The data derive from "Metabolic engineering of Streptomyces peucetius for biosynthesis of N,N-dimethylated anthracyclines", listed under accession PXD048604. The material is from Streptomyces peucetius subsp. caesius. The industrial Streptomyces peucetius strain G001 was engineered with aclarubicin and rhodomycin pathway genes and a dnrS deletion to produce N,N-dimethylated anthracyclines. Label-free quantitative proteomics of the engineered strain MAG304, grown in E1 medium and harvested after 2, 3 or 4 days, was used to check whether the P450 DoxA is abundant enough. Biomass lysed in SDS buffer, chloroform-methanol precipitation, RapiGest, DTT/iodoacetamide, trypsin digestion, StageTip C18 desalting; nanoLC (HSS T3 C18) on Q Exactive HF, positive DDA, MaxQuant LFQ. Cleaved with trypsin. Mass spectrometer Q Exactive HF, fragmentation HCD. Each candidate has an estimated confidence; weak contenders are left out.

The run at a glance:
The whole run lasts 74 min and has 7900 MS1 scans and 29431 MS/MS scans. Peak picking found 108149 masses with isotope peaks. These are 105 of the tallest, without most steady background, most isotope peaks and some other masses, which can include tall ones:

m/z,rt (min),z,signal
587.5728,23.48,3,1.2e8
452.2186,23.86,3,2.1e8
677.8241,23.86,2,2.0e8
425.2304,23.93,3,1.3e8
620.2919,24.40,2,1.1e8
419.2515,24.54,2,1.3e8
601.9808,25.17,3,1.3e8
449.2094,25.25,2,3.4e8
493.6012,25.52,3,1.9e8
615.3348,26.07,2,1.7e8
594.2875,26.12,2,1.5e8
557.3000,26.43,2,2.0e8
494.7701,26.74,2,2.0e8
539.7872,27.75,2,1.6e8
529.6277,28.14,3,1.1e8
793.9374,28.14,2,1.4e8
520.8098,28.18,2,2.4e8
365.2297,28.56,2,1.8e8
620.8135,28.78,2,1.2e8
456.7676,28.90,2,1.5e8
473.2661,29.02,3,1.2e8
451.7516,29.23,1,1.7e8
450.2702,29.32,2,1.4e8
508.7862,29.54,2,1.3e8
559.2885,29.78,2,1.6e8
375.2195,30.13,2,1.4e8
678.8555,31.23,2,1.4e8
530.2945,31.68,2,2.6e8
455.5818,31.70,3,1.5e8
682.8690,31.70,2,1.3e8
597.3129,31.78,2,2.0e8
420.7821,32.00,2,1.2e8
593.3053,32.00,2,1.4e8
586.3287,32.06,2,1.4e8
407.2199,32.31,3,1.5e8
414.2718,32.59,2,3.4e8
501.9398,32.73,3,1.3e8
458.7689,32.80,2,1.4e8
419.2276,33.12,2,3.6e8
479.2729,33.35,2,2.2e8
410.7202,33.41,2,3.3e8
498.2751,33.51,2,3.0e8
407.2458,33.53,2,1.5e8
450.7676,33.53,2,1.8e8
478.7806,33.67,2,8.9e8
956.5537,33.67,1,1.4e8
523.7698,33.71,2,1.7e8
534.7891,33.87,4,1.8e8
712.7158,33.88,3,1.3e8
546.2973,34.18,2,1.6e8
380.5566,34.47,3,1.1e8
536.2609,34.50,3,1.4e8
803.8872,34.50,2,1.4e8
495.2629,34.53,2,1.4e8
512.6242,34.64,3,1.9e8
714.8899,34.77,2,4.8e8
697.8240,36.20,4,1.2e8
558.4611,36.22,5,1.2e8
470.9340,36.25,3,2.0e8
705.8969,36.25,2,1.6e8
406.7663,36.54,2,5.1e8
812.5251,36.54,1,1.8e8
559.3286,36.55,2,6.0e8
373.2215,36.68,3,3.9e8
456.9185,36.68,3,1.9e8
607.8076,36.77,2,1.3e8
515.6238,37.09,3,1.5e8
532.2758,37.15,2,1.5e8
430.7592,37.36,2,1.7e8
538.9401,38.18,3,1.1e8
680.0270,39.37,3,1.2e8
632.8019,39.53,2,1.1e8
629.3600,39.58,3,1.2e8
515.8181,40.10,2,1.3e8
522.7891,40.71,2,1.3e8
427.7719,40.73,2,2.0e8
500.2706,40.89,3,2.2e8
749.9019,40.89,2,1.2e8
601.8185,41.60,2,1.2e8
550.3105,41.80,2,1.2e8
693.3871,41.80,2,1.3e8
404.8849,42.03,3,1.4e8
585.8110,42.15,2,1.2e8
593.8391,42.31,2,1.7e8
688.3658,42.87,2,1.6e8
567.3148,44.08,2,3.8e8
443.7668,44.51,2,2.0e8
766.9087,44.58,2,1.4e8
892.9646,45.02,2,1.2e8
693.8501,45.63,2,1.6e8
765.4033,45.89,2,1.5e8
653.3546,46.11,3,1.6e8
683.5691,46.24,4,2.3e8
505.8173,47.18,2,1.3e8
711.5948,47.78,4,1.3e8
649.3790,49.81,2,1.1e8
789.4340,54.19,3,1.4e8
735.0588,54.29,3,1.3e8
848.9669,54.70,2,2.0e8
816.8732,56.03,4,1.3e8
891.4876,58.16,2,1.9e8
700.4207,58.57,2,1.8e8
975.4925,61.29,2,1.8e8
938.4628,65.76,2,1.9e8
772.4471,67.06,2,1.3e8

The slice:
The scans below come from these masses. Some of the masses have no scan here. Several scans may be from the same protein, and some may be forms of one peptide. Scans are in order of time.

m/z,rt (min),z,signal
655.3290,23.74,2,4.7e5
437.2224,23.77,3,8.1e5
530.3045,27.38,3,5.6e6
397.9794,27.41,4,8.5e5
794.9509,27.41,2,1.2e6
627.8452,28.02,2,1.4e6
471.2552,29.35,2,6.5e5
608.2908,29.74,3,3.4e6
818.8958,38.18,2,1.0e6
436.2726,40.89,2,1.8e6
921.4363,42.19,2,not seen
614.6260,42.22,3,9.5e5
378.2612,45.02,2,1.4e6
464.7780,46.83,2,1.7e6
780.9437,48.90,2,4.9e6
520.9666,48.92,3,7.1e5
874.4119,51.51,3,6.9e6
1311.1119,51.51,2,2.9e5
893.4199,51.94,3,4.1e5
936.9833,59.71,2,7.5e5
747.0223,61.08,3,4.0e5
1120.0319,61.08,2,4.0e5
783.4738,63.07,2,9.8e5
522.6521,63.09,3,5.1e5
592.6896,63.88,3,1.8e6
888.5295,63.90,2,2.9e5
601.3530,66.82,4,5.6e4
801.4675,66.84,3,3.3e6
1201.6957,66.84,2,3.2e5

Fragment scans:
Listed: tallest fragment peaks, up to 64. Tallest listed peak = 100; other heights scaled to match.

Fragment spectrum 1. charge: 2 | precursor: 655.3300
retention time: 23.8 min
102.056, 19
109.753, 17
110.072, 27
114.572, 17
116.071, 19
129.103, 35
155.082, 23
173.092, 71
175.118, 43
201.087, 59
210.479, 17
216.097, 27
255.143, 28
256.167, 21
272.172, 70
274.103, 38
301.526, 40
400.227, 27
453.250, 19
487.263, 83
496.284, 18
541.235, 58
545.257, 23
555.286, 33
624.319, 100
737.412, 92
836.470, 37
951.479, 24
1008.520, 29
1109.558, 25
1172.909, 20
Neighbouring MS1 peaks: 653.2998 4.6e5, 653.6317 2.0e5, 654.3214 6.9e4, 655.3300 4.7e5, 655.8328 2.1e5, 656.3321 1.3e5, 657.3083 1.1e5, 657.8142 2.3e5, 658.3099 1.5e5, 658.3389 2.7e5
Rank 1: AETGDVLHSGAPR
How sure: near certain
Next best: none
Explained peaks: y1 +R = 175.118; y2 +P = 272.172; y4 +GA = 400.227; y5 +S = 487.263; y6 +H = 624.319; y7 +L = 737.412; y8 +V = 836.470; y10 +GD = 1008.520; y11 +T = 1109.558; y11++ = 555.286; b2 +AE = 201.087; y2-NH3 = 255.143; a2 = 173.092; SGA internal = 216.097; TGD internal = 274.103; imm. H = 110.072

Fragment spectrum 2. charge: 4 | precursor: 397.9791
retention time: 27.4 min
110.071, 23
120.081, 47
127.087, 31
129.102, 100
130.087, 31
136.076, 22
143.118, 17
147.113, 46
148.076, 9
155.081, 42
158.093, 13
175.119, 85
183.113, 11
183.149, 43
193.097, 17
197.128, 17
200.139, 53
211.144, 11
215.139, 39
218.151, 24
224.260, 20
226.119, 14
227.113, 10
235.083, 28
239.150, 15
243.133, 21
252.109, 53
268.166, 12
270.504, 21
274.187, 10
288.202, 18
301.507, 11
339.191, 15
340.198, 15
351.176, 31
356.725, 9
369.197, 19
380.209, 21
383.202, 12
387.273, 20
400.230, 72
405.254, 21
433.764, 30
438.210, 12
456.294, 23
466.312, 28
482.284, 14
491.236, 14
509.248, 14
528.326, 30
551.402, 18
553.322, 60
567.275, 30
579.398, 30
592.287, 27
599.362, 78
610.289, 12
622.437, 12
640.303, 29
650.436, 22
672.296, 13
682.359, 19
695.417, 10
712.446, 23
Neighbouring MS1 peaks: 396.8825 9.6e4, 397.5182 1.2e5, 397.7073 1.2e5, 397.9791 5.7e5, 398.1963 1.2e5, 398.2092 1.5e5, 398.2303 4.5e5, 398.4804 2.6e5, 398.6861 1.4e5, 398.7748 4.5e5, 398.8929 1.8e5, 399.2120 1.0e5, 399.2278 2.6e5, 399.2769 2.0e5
Rank 1: NHVSATLGPIAKPQR
How sure: near certain
Next best: none
Explained peaks: y1 +R = 175.119; y3 +PQ = 400.230; y4 +K = 528.326; y5 +A = 599.362; y6 +I = 712.446; y6++ = 356.725; y7++ +P = 405.254; y7+++ = 270.504; y8++ +G = 433.764; b2 +NH = 252.109; b3 +V = 351.176; b4 +S = 438.210; b5 +A = 509.248; b6 +T = 610.289; y1-NH3 = 158.093; y3-NH3 = 383.202; y6-NH3 = 695.417; b2-NH3 = 235.083; b5-H2O = 491.236; b6-H2O = 592.287; LGP internal = 268.166; imm. H = 110.071

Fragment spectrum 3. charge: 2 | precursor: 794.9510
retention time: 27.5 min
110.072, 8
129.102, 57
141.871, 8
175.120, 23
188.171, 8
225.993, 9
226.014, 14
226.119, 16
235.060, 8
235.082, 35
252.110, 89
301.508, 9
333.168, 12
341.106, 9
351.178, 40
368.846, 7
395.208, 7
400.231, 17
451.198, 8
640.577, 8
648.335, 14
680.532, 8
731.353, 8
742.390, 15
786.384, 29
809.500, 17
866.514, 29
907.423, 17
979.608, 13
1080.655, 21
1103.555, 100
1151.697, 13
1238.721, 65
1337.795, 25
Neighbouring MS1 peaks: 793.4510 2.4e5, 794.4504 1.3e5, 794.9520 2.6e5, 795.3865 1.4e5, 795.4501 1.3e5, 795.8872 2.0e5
The same neutral mass as scan 2, at another charge and at about the same time. Recurring here: scan 2's b2, b3, y1 and y3.
Rank 1: NHVSATLGPIAKPQR
How sure: near certain
Next best: none
Explained peaks: y1 +R = 175.120; y3 +PQ = 400.231; y7 = 809.500; y8 +G = 866.514; y9 +L = 979.608; y10 +T = 1080.655; y11 +A = 1151.697; y12 +S = 1238.721; y13 +V = 1337.795; b2 +NH = 252.110; b3 +V = 351.178; b2-NH3 = 235.082; b3-H2O = 333.168; PQ internal = 226.119; HVSA internal = 395.208; imm. H = 110.072

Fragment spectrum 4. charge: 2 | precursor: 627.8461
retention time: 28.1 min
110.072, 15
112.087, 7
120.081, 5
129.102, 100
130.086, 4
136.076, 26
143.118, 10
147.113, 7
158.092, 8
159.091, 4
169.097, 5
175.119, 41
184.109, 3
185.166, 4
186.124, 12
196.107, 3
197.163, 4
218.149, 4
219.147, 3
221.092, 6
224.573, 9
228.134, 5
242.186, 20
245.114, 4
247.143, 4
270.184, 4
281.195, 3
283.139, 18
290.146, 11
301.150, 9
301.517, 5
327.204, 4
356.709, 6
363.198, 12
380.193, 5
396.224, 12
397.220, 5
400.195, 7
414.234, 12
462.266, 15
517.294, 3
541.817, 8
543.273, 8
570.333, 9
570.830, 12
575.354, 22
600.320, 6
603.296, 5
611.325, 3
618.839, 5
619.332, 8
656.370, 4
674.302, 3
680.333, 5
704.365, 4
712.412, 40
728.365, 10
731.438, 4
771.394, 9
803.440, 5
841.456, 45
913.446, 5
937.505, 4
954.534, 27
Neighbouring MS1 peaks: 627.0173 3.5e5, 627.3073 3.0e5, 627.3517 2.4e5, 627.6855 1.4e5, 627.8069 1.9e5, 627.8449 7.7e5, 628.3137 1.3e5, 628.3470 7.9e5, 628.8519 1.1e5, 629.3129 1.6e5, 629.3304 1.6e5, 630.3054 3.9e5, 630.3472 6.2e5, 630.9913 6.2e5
Rank 1: DGKLEHLVSTR
How sure: near certain
Next best: none
Explained peaks: y1 +R = 175.119; y3 +ST = 363.198; y4 +V = 462.266; y5 +L = 575.354; y6 +H = 712.412; y6++ = 356.709; y7 +E = 841.456; y8 +L = 954.534; y9++ +K = 541.817; y10++ +G = 570.333; b3 +DGK = 301.150; b4 +L = 414.234; b5 +E = 543.273; b6 +H = 680.333; b7++ +L = 397.220; y1-NH3 = 158.092; y8-NH3 = 937.505; b3-H2O = 283.139; b4-H2O = 396.224; p-H2O++ = 618.839; p-NH3++ = 619.332; GK internal = 186.124; KL internal = 242.186; LEH internal = 380.193; imm. H = 110.072; imm. R-NH3 = 112.087; y10++ M+1 = 570.830

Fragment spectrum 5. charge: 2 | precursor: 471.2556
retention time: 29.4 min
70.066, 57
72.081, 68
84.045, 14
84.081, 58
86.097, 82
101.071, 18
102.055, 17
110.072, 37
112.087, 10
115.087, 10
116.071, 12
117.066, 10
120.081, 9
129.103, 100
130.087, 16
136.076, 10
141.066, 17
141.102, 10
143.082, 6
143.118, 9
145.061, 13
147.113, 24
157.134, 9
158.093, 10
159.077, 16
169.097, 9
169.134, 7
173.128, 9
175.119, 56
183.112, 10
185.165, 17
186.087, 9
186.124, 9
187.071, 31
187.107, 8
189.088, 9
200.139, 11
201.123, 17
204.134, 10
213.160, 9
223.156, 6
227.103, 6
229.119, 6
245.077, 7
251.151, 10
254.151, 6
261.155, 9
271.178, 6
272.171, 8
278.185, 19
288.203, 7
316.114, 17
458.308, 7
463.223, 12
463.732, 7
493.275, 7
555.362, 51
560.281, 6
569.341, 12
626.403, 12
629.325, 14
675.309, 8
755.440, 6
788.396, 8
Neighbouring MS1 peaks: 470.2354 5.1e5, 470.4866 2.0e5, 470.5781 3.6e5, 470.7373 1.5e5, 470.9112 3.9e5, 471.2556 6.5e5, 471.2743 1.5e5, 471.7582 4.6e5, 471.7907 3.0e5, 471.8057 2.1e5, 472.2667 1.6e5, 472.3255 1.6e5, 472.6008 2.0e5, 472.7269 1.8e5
Rank 1: ADEAPAVLR
How sure: near certain
Next best: none
Explained peaks: y1 +R = 175.119; y2 +L = 288.203; y4 +AV = 458.308; y5 +P = 555.362; y5++ = 278.185; y6 +A = 626.403; y7 +E = 755.440; b2 +AD = 187.071; b3 +E = 316.114; y1-NH3 = 158.093; y2-NH3 = 271.178; a2 = 159.077; imm. P = 70.066; imm. V = 72.081; imm. E-H2O = 84.045; imm. L/I = 86.097; imm. E = 102.055; imm. R-NH3 = 112.087

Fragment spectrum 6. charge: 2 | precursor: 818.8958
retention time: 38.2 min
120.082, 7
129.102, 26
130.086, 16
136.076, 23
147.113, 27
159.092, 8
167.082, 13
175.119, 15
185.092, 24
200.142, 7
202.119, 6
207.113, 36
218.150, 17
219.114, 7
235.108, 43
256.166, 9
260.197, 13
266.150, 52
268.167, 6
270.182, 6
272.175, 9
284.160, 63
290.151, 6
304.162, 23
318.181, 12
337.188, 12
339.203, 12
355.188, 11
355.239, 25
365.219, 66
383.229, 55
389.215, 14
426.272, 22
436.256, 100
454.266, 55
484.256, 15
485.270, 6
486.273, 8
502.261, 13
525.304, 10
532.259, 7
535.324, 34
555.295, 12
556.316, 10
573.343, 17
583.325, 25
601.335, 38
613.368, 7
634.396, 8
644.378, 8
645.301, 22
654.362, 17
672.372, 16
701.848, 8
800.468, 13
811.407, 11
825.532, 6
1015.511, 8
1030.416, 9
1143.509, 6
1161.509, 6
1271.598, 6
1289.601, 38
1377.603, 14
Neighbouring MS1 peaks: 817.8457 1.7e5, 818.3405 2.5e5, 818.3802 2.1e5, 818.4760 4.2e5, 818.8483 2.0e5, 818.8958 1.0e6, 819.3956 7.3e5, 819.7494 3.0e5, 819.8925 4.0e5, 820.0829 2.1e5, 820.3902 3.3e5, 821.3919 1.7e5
Rank 1: not identified

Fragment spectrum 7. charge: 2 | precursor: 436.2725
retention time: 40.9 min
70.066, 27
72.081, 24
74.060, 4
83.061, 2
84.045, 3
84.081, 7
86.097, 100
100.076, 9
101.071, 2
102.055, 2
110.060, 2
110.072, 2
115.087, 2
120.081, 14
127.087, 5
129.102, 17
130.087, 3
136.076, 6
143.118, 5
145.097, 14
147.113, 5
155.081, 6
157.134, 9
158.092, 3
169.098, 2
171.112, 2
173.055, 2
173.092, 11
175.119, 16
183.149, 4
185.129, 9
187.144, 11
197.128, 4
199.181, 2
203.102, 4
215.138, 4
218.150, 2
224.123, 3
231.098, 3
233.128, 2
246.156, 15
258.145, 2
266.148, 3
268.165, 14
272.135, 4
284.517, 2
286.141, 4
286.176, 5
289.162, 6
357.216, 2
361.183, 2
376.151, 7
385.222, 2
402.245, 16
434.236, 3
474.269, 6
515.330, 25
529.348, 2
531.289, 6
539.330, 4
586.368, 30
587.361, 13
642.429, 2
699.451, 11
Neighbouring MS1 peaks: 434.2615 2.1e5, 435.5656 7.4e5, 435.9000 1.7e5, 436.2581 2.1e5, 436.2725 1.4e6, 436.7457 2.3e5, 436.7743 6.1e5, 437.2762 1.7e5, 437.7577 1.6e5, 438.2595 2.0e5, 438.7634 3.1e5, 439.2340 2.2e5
Rank 1: ATLALLNR
How sure: near certain
Next best: none
Explained peaks: y1 +R = 175.119; y2 +N = 289.162; y3 +L = 402.245; y4 +L = 515.330; y5 +A = 586.368; y6 +L = 699.451; b2 +AT = 173.092; b3 +L = 286.176; b4 +A = 357.216; y1-NH3 = 158.092; y2-NH3 = 272.135; y3-NH3 = 385.222; b2-H2O = 155.081; b3-H2O = 268.165; a2 = 145.097; LA-CO internal = 157.134; LA internal = 185.129; TL-CO internal = 187.144; TL-H2O internal = 197.128; TL internal = 215.138; imm. T = 74.060; imm. L/I = 86.097

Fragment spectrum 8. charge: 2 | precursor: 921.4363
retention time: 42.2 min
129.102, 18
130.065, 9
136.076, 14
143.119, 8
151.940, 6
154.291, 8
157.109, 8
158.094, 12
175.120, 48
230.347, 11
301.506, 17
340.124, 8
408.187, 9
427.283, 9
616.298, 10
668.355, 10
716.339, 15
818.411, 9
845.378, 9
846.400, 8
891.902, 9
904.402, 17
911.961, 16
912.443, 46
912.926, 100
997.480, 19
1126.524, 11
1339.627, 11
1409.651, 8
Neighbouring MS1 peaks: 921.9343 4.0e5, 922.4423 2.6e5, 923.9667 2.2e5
Rank 1: RLNSGGPWEESFGYSR
How sure: toss-up
Next best: none
Explained peaks: y1 +R = 175.120; y6 = 716.339; y7 +E = 845.378; b9 = 997.480; b10 +E = 1126.524; y1-H2O = 157.109; y1-NH3 = 158.094; y3-NH3 = 408.187; p-H2O++ = 912.443; p-NH3++ = 912.926; imm. Y = 136.076

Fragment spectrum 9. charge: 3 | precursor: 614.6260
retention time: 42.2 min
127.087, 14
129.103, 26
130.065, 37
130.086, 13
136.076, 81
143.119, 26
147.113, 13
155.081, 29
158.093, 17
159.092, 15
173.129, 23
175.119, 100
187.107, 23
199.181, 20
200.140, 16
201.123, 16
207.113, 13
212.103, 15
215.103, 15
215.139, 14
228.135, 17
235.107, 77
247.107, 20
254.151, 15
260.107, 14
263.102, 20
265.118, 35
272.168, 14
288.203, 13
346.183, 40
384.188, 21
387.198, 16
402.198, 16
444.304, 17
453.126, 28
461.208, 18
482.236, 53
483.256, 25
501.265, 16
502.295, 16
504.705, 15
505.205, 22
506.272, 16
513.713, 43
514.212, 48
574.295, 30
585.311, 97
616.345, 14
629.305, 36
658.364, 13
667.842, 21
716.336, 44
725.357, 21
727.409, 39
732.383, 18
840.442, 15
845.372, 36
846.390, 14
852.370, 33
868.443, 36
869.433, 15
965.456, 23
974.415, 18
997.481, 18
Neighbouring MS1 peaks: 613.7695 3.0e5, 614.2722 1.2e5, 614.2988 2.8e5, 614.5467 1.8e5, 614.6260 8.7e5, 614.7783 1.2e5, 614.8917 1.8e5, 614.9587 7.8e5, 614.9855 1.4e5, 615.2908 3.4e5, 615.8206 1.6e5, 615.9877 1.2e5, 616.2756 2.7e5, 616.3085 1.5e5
Rank 1: RLNSGGPWEESFGYSR
How sure: very likely
Next best: none
Explained peaks: y1 +R = 175.119; y4 +GYS = 482.236; y5 +F = 629.305; y6 +S = 716.336; y7 +E = 845.372; y8 +E = 974.415; b6 = 585.311; b8 +PW = 868.443; b9 +E = 997.481; y1-NH3 = 158.093; b2-NH3++ = 127.087; GGP internal = 212.103; imm. Y = 136.076; imm. W = 159.092

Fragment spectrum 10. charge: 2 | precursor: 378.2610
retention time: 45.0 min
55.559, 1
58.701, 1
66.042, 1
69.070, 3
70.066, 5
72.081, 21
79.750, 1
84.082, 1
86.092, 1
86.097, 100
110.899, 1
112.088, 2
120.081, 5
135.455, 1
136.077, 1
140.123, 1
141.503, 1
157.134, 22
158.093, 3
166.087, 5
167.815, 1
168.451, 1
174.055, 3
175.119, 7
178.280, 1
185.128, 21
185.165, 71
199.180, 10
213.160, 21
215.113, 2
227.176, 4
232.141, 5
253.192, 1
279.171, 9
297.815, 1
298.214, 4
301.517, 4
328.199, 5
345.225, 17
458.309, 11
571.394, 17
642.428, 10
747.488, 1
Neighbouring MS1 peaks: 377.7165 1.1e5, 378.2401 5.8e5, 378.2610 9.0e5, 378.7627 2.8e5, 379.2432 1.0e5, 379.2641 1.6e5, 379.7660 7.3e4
Rank 1: IALILGR
How sure: near certain
Next best: none
Explained peaks: y1 +R = 175.119; y2 +G = 232.141; y3 +L = 345.225; y4 +I = 458.309; y5 +L = 571.394; y6 +A = 642.428; b2 +IA = 185.128; b3 +L = 298.214; y1-NH3 = 158.093; y2-NH3 = 215.113; y3-NH3 = 328.199; a2 = 157.134; LI-CO internal = 199.180; LI internal = 227.176; imm. L/I = 86.097; imm. R-NH3 = 112.088

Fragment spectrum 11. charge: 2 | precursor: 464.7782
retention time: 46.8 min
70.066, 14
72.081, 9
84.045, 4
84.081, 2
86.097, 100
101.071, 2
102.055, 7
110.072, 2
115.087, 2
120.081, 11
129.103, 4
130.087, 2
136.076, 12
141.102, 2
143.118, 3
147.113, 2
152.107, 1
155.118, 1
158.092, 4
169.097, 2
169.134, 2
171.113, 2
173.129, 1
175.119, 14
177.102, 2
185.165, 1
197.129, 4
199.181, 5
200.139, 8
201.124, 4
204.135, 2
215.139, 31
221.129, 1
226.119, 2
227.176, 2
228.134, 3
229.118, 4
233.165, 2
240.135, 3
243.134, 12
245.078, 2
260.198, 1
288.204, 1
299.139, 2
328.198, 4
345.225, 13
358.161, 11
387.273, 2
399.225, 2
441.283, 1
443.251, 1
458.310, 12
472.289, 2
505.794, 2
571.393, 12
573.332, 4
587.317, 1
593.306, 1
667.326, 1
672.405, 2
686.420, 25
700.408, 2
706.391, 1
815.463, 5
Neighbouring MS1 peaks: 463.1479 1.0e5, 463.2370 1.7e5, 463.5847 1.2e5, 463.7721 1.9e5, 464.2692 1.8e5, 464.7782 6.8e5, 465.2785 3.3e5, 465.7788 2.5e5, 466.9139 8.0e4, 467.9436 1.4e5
Rank 1: LEDLIGLR
How sure: near certain
Next best: none
Explained peaks: y1 +R = 175.119; y2 +L = 288.204; y3 +G = 345.225; y4 +I = 458.310; y5 +L = 571.393; y6 +D = 686.420; y7 +E = 815.463; b2 +LE = 243.134; b3 +D = 358.161; y1-NH3 = 158.092; y3-NH3 = 328.198; y4-NH3 = 441.283; y7-H2O++ = 399.225; a2 = 215.139; IG-CO internal = 143.118; IG internal = 171.113; LI-CO internal = 199.181; DL-CO internal = 201.124; LI internal = 227.176; DL internal = 229.118; ED internal = 245.078; imm. E-H2O = 84.045; imm. L/I = 86.097; imm. E = 102.055

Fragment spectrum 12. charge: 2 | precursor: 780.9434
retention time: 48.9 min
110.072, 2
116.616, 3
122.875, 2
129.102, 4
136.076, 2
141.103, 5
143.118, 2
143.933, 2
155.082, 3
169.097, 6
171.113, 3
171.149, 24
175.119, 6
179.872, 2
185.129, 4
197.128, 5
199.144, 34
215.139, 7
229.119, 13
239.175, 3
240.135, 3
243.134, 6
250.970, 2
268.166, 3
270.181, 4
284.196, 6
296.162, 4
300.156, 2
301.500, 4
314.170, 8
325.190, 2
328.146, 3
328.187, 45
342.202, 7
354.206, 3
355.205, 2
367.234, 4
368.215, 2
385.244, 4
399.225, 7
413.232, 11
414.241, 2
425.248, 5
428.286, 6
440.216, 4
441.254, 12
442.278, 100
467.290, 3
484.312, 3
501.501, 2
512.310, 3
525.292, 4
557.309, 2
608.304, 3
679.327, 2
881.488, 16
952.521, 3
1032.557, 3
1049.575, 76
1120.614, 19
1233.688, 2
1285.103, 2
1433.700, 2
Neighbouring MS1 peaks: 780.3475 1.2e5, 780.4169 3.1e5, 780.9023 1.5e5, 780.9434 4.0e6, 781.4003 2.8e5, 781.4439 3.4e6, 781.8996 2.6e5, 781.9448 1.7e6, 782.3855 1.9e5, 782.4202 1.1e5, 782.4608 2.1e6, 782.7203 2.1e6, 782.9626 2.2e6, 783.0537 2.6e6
Rank 1: VVEIAPAPNLDPGLR
How sure: near certain
Next best: none
Explained peaks: y1 +R = 175.119; y4 +PGL = 442.278; y5 +D = 557.309; y8 +PNL = 881.488; y9 +A = 952.521; y10 +P = 1049.575; y10++ = 525.292; y11 +A = 1120.614; y12 +I = 1233.688; b2 +VV = 199.144; b3 +E = 328.187; b5 +IA = 512.310; y4-NH3 = 425.248; y10-NH3 = 1032.557; a2 = 171.149; a5 = 484.312; AP-CO internal = 141.103; GL-CO internal = 143.118; PG internal = 155.082; AP internal = 169.097; GL internal = 171.113; IA internal = 185.129; EI-CO internal = 215.139; VE internal = 229.119; APA internal = 240.135; EI internal = 243.134; PGL internal = 268.166; EIA-H2O internal = 296.162; EIA internal = 314.170; PNL internal = 325.190; VEI internal = 342.202; PNLD internal = 440.216; PAPNLD internal = 608.304

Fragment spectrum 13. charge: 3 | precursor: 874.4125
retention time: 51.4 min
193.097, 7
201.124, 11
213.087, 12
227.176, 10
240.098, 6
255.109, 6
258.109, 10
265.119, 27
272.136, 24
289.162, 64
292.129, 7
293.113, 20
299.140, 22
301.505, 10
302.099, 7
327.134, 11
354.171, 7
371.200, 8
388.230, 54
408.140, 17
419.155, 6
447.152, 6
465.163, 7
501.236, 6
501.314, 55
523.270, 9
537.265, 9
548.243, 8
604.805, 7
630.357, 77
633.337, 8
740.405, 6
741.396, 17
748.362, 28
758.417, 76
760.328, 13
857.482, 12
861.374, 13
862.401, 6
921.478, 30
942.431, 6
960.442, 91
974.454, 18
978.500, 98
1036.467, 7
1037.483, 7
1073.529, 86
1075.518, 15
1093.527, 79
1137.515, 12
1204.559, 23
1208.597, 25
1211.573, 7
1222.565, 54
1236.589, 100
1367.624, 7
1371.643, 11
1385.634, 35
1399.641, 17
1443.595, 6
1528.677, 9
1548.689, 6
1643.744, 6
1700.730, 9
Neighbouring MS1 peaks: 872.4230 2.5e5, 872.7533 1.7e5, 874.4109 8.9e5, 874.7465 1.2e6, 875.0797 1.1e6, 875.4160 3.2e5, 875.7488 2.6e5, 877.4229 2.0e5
Rank 1: VTFERDPDLYYEDGYQELVNR
How sure: near certain
Next best: none
Explained peaks: y2 +NR = 289.162; y3 +V = 388.230; y4 +L = 501.314; y5 +E = 630.357; y6 +Q = 758.417; y7 +Y = 921.478; y8 +G = 978.500; y9 +D = 1093.527; y10 +E = 1222.565; y11 +Y = 1385.634; y12 +Y = 1548.689; y18++ = 1137.515; b2 +VT = 201.124; b5 +FER = 633.337; b6 +D = 748.362; b8 +PD = 960.442; b9 +L = 1073.529; b9++ = 537.265; b10 +Y = 1236.589; b11 +Y = 1399.641; b12 +E = 1528.677; b13 +D = 1643.744; b14 +G = 1700.730; y2-NH3 = 272.136; y3-NH3 = 371.200; y6-H2O = 740.405; y6-NH3 = 741.396; y9-H2O = 1075.518; y10-H2O = 1204.559; y11-H2O = 1367.624; b8-H2O = 942.431; a10 = 1208.597; DP internal = 213.087; QE-H2O internal = 240.098; QE internal = 258.109; YE-CO internal = 265.119; YQ internal = 292.129; YE internal = 293.113; YY-CO internal = 299.140; EDG internal = 302.099; YY internal = 327.134; YED internal = 408.140; YEDG internal = 465.163; FERD internal = 548.243

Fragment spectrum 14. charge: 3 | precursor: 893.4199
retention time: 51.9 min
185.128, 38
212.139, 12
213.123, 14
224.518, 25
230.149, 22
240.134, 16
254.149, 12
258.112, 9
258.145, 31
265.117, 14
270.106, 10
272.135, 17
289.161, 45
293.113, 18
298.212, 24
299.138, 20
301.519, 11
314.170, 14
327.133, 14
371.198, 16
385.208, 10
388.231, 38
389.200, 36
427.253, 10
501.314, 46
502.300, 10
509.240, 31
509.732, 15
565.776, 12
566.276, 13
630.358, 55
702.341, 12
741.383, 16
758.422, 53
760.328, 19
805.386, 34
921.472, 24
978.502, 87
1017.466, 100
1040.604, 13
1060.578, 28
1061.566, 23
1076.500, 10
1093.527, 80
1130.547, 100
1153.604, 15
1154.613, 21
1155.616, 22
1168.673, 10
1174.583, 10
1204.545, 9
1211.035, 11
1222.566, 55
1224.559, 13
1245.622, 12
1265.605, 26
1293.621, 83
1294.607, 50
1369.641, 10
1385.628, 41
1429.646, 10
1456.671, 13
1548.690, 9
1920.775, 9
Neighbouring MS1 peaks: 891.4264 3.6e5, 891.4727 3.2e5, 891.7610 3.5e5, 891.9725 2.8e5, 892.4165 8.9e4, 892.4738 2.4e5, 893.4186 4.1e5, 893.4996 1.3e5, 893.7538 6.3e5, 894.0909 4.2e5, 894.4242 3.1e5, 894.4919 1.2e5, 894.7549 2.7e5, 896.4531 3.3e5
Relative to scan 13, the neutral mass is about 57.02 Da heavier. Recurring here: scan 13's y5, y6, y7, y8, y9, y10, y11 and y12. Shifted by that mass, divided by the ion's charge: that scan's b2 to 258.145, b6 to 805.386, b8 to 1017.466, b9 to 1130.547, b9++ to 565.776.
Rank 1: [Carbamidomethyl]-VTFERDPDLYYEDGYQELVNR
How sure: likely
Next best: none
Explained peaks: y2 +NR = 289.161; y3 +V = 388.231; y4 +L = 501.314; y5 +E = 630.358; y6 +Q = 758.422; y7 +Y = 921.472; y8 +G = 978.502; y9 +D = 1093.527; y10 +E = 1222.566; y11 +Y = 1385.628; y12 +Y = 1548.690; y19++ = 1211.035; b2 +[Carbamidomethyl]-VT = 258.145; b6 = 805.386; b8 +PD = 1017.466; b8++ = 509.240; b9 +L = 1130.547; b9++ = 565.776; b10 +Y = 1293.621; b11 +Y = 1456.671; y2-NH3 = 272.135; y3-NH3 = 371.198; y6-NH3 = 741.383; y9-NH3 = 1076.500; y10-H2O = 1204.545; b2-H2O = 240.134; a2 = 230.149; YE-CO internal = 265.117; YE internal = 293.113; YY-CO internal = 299.138; YY internal = 327.133; b9++ M+1 = 566.276

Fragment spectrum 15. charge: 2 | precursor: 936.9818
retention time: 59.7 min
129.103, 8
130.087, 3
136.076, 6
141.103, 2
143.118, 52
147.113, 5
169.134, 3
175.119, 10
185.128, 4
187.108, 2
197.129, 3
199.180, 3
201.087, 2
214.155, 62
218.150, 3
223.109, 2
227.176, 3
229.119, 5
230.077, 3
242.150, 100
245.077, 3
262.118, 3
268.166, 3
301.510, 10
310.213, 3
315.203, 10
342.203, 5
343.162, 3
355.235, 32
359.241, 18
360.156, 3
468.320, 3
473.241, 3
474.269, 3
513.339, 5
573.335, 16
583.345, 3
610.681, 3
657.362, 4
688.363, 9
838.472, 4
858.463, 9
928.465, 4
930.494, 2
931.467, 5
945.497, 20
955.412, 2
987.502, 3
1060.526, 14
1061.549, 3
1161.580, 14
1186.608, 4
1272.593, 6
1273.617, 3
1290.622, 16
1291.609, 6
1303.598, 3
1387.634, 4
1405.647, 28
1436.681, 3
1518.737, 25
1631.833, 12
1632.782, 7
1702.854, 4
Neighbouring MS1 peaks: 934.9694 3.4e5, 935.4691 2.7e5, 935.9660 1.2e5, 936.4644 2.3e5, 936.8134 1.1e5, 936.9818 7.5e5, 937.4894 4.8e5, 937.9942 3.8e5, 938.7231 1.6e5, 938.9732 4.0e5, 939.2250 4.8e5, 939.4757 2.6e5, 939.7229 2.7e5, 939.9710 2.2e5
Rank 1: [Carbamidomethyl]-LAILDETDSGLDVDALR
How sure: toss-up
Next best: [Carbamidomethyl]-IAILDETDSGLDVDALR - long shot
I/L variants: identical fragment masses.
Explained peaks (top candidate): y1 +R = 175.119; y3 +AL = 359.241; y4 +D = 474.269; y5 +V = 573.335; y6 +D = 688.363; y8 +GL = 858.463; y9 +S = 945.497; y10 +D = 1060.526; y11 +T = 1161.580; y12 +E = 1290.622; y13 +D = 1405.647; y14 +L = 1518.737; y15 +I = 1631.833; y16 +A = 1702.854; b2 +[Carbamidomethyl]-LA = 242.150; b3 +I = 355.235; b4 +L = 468.320; b5 +D = 583.345; b8 +ETD = 928.465; y13-H2O = 1387.634; a1 = 143.118; a2 = 214.155; AI internal = 185.128; IL-CO internal = 199.180; IL internal = 227.176; LD internal = 229.119; DE internal = 245.077; ILD internal = 342.203

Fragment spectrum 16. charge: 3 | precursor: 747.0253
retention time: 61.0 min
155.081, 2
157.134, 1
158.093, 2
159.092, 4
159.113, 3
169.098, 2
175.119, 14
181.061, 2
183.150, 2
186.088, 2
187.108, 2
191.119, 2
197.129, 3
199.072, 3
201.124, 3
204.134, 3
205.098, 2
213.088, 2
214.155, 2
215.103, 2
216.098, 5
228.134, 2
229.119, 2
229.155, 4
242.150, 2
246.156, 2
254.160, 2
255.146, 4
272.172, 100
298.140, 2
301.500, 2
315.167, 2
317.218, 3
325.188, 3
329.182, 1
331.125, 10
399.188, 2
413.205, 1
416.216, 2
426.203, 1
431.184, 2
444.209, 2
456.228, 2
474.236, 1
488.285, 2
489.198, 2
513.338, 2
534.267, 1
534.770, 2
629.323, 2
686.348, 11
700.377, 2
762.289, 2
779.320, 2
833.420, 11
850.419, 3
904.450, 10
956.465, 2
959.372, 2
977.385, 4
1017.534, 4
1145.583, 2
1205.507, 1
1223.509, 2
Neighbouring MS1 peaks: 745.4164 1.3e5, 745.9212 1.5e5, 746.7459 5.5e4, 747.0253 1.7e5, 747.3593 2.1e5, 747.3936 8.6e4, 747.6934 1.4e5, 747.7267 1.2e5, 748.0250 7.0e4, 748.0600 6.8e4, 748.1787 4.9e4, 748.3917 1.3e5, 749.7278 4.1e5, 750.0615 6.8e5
Rank 1: TNDIDGYESVQIAFGEIDPR
How sure: near certain
Next best: none
Explained peaks: y1 +R = 175.119; y2 +P = 272.172; y5 +EID = 629.323; y5++ = 315.167; y6 +G = 686.348; y7 +F = 833.420; y8 +A = 904.450; y9 +I = 1017.534; b2 +TN = 216.098; b3 +D = 331.125; b4 +I = 444.209; b7 +DGY = 779.320; y1-NH3 = 158.093; y2-H2O = 254.160; y2-NH3 = 255.146; b2-NH3 = 199.072; b4-H2O = 426.203; b7-NH3 = 762.289; b9-H2O = 977.385; b11-NH3 = 1205.507; a4 = 416.216; SV-CO internal = 159.113; SV-H2O internal = 169.098; SV internal = 187.108; DI-CO internal = 201.124; FG internal = 205.098; DP internal = 213.088; QI-CO internal = 214.155; VQ internal = 228.134; DI internal = 229.119; QI internal = 242.150

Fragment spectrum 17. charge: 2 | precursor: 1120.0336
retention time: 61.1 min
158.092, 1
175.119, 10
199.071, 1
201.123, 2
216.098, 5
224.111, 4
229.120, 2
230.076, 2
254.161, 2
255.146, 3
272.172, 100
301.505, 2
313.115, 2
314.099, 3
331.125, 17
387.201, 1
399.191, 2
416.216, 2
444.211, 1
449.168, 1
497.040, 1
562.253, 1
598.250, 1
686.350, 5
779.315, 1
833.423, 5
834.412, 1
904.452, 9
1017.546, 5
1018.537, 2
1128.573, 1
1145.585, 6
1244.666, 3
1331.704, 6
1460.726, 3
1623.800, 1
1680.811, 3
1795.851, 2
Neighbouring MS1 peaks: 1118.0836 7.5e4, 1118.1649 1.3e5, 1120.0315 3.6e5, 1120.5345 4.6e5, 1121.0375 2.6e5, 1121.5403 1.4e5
Same neutral mass as scan 16, in a different charge state and at about the same time. The peaks in common include scan 16's b4, b7, y1, y2, y6, y7, y8 and y9.
Rank 1: TNDIDGYESVQIAFGEIDPR
How sure: near certain
Next best: none
Explained peaks: y1 +R = 175.119; y2 +P = 272.172; y3 +D = 387.201; y6 +GEI = 686.350; y7 +F = 833.423; y8 +A = 904.452; y9 +I = 1017.546; y10 +Q = 1145.585; y11 +V = 1244.666; y12 +S = 1331.704; y13 +E = 1460.726; y14 +Y = 1623.800; y15 +G = 1680.811; y16 +D = 1795.851; b2 +TN = 216.098; b3 +D = 331.125; b4 +I = 444.211; b7 +DGY = 779.315; y1-NH3 = 158.092; y2-H2O = 254.161; y2-NH3 = 255.146; y10-NH3 = 1128.573; b2-NH3 = 199.071; b3-H2O = 313.115; b3-NH3 = 314.099; b6-H2O = 598.250; a4 = 416.216; DI-CO internal = 201.123; DI internal = 229.120; ND internal = 230.076

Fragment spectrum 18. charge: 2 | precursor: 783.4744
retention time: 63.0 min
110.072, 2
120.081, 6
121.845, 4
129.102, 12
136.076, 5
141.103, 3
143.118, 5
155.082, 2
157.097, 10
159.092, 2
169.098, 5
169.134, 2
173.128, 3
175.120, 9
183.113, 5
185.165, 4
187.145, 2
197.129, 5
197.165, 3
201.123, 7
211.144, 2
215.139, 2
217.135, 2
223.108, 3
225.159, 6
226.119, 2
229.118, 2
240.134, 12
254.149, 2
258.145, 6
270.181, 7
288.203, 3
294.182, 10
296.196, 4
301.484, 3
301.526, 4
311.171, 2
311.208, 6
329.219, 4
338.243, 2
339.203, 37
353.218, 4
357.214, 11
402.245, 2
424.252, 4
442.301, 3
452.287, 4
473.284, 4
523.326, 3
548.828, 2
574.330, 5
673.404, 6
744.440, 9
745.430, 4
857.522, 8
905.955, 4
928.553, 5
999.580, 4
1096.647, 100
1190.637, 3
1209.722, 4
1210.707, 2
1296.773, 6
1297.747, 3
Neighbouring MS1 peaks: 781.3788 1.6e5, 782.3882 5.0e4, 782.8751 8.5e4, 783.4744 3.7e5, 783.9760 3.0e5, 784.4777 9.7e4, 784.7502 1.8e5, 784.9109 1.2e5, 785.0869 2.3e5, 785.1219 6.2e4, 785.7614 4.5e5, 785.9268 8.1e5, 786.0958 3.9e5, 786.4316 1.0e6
Rank 1: GVISLPAALAVTAVQR
How sure: near certain
Next best: none
Explained peaks: y1 +R = 175.120; y3 +VQ = 402.245; y4 +A = 473.284; y5 +T = 574.330; y6 +V = 673.404; y7 +A = 744.440; y8 +L = 857.522; y9 +A = 928.553; y11 +PA = 1096.647; y11++ = 548.828; y12 +L = 1209.722; y13 +S = 1296.773; b2 +GV = 157.097; b3 +I = 270.181; b4 +S = 357.214; b4-H2O = 339.203; b5-H2O = 452.287; a2 = 129.102; a4 = 329.219; PA-CO internal = 141.103; PA internal = 169.098; IS-CO internal = 173.128; IS-H2O internal = 183.113; IS internal = 201.123; LP internal = 211.144; PAA internal = 240.134; LPAA internal = 353.218; PAALA internal = 424.252; PAALAV internal = 523.326

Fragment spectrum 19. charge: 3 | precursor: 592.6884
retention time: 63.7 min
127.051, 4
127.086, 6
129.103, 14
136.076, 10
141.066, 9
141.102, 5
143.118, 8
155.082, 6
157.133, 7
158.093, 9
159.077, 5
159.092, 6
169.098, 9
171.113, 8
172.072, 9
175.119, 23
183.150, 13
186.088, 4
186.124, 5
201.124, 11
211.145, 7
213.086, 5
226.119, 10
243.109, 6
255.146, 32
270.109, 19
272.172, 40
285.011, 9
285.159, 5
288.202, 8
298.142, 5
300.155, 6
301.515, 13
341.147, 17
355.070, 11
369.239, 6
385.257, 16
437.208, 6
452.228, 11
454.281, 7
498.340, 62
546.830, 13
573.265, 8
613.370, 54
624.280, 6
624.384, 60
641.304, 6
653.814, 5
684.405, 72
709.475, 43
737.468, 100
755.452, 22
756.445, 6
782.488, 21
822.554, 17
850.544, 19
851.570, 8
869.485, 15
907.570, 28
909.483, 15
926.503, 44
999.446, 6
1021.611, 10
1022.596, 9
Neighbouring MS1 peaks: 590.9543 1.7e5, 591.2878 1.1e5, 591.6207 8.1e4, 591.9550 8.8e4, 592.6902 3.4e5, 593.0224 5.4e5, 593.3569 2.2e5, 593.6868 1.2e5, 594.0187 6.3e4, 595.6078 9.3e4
Rank 1: RPLSIGLLGNAADLLPR
How sure: near certain
Next best: none
Explained peaks: y1 +R = 175.119; y2 +P = 272.172; y3 +L = 385.257; y4 +L = 498.340; y5 +D = 613.370; y6 +A = 684.405; y8 +NA = 869.485; y9 +G = 926.503; b4 = 454.281; b6 +IG = 624.384; b7 +L = 737.468; b7++ = 369.239; b8 +L = 850.544; b9 +G = 907.570; b10 +N = 1021.611; b11++ +A = 546.830; y1-NH3 = 158.093; y2-NH3 = 255.146; y9-NH3 = 909.483; a7 = 709.475; a8 = 822.554; IG-CO internal = 143.118; IG internal = 171.113; GN internal = 172.072; PL-CO internal = 183.150; NA internal = 186.088; LS internal = 201.124; PL internal = 211.145; GNA internal = 243.109; LGN internal = 285.159; ADL internal = 300.155

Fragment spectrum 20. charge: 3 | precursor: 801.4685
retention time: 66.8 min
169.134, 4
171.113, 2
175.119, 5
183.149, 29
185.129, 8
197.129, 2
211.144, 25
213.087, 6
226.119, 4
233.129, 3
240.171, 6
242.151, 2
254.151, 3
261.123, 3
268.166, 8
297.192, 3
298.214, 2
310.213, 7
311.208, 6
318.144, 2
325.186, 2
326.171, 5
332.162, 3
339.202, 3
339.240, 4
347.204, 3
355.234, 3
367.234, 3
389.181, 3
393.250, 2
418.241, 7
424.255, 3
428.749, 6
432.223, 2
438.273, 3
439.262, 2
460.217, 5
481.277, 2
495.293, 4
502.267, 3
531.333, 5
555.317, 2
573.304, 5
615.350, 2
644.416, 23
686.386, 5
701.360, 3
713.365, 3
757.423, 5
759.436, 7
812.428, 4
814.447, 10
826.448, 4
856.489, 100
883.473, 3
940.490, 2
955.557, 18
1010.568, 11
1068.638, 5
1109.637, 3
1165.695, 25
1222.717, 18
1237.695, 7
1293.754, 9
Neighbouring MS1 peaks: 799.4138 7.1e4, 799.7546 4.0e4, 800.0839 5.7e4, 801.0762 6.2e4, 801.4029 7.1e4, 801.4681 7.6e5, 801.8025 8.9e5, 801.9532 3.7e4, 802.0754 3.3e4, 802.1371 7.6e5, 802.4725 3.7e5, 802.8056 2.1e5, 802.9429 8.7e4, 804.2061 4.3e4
Rank 1: ALIGPYAAGPVVAGPIVPDLLAATR
How sure: near certain
Next best: none
Explained peaks: y1 +R = 175.119; y3 +AT = 347.204; y4 +A = 418.241; y7 +DLL = 759.436; y8 +P = 856.489; y8++ = 428.749; y9 +V = 955.557; y10 +I = 1068.638; y11 +P = 1165.695; y12 +G = 1222.717; y13 +A = 1293.754; b2 +AL = 185.129; b3 +I = 298.214; b4 +G = 355.234; b6 +PY = 615.350; b7 +A = 686.386; b8 +A = 757.423; b9 +G = 814.447; b11 +PV = 1010.568; b12 +V = 1109.637; b14 +AG = 1237.695; PV-CO internal = 169.134; IG internal = 171.113; PI-CO internal = 183.149; PV internal = 197.129; PI internal = 211.144; PD internal = 213.087; AGP internal = 226.119; PY-CO internal = 233.129; GPV internal = 254.151; PY internal = 261.123; IGP internal = 268.166; PIV internal = 310.213; GPY internal = 318.144; AGPV internal = 325.186; PDL internal = 326.171; PYA internal = 332.162; AGPI internal = 339.202; PVVA internal = 367.234; GPYA internal = 389.181; PVVAG internal = 424.255; PYAAG internal = 460.217

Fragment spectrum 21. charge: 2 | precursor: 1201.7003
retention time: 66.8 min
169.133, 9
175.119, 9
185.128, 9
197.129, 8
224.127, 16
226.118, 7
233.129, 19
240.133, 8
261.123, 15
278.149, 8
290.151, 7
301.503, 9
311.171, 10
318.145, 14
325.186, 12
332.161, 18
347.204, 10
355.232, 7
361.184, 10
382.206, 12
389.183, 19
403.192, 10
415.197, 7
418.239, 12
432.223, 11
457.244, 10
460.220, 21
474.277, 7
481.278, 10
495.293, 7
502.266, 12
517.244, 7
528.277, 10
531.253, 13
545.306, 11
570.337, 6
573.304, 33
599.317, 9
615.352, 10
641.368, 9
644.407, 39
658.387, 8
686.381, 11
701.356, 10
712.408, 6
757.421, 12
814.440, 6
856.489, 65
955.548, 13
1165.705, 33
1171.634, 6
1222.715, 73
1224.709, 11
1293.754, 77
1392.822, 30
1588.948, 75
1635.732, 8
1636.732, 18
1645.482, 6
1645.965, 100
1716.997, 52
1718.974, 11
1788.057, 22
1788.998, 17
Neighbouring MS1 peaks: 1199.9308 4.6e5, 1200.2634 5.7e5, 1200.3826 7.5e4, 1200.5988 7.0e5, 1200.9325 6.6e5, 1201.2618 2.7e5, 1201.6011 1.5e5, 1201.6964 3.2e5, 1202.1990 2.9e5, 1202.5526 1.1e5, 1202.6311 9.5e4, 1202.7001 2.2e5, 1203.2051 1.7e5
Same neutral mass as scan 20, in a different charge state and at about the same time. The peaks in common include scan 20's y1, y3, y4, y8, y9, y11, y12 and y13.
Rank 1: ALIGPYAAGPVVAGPIVPDLLAATR
How sure: near certain
Next best: none
Explained peaks: y1 +R = 175.119; y3 +AT = 347.204; y4 +A = 418.239; y6 +LL = 644.407; y8 +PD = 856.489; y9 +V = 955.548; y11 +PI = 1165.705; y12 +G = 1222.715; y13 +A = 1293.754; y14 +V = 1392.822; y16 +PV = 1588.948; y17 +G = 1645.965; y18 +A = 1716.997; y19 +A = 1788.057; b2 +AL = 185.128; b4 +IG = 355.232; b6 +PY = 615.352; b7 +A = 686.381; b8 +A = 757.421; b9 +G = 814.440; a7 = 658.387; PV-CO internal = 169.133; PV internal = 197.129; AGP internal = 226.118; PY-CO internal = 233.129; PY internal = 261.123; GPY internal = 318.145; AGPV internal = 325.186; PYA internal = 332.161; GPYA internal = 389.183; PYAAG internal = 460.220

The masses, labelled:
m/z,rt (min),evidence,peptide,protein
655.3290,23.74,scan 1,AETGDVLHSGAPR,-
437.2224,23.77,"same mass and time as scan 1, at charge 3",AETGDVLHSGAPR,-
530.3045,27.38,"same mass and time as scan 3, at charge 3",NHVSATLGPIAKPQR,-
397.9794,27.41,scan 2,NHVSATLGPIAKPQR,-
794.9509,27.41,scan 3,NHVSATLGPIAKPQR,-
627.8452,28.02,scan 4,DGKLEHLVSTR,-
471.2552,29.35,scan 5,ADEAPAVLR,-
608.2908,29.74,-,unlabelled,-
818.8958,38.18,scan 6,unlabelled,-
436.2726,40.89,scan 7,ATLALLNR,PAC2 family protein (A0ABY6I5H1)
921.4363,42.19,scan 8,RLNSGGPWEESFGYSR (uncertain),-
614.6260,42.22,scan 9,RLNSGGPWEESFGYSR,-
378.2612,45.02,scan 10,IALILGR,Helix-turn-helix domain-containing protein (A0ABY6I4N4)
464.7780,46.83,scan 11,LEDLIGLR,PAC2 family protein (A0ABY6I5H1)
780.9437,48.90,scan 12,VVEIAPAPNLDPGLR,-
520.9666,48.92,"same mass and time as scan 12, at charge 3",VVEIAPAPNLDPGLR,-
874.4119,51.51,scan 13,VTFERDPDLYYEDGYQELVNR,-
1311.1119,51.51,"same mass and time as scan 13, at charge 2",VTFERDPDLYYEDGYQELVNR,-
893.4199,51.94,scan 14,[Carbamidomethyl]-VTFERDPDLYYEDGYQELVNR (uncertain),-
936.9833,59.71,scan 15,[Carbamidomethyl]-LAILDETDSGLDVDALR (I or L uncertain),-
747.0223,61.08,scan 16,TNDIDGYESVQIAFGEIDPR,-
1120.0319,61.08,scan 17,TNDIDGYESVQIAFGEIDPR,-
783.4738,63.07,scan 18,GVISLPAALAVTAVQR,-
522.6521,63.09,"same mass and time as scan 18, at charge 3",GVISLPAALAVTAVQR,-
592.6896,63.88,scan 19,RPLSIGLLGNAADLLPR,-
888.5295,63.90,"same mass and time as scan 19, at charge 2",RPLSIGLLGNAADLLPR,-
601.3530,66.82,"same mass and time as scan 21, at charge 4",ALIGPYAAGPVVAGPIVPDLLAATR,Helix-turn-helix domain-containing protein (A0ABY6I4N4)
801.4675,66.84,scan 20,ALIGPYAAGPVVAGPIVPDLLAATR,Helix-turn-helix domain-containing protein (A0ABY6I4N4)
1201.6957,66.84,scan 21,ALIGPYAAGPVVAGPIVPDLLAATR,Helix-turn-helix domain-containing protein (A0ABY6I4N4)

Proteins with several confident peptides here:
- Scans 7 and 11: 2 peptides of PAC2 family protein (OGH68_06975, A0ABY6I5H1). These scans cover residues 201-216 of its 355 residues.
- Scans 10, 20 and 21: 2 peptides of Helix-turn-helix domain-containing protein (OGH68_10875, A0ABY6I4N4). These scans cover residues 244-268 and 380-386 of its 394 residues.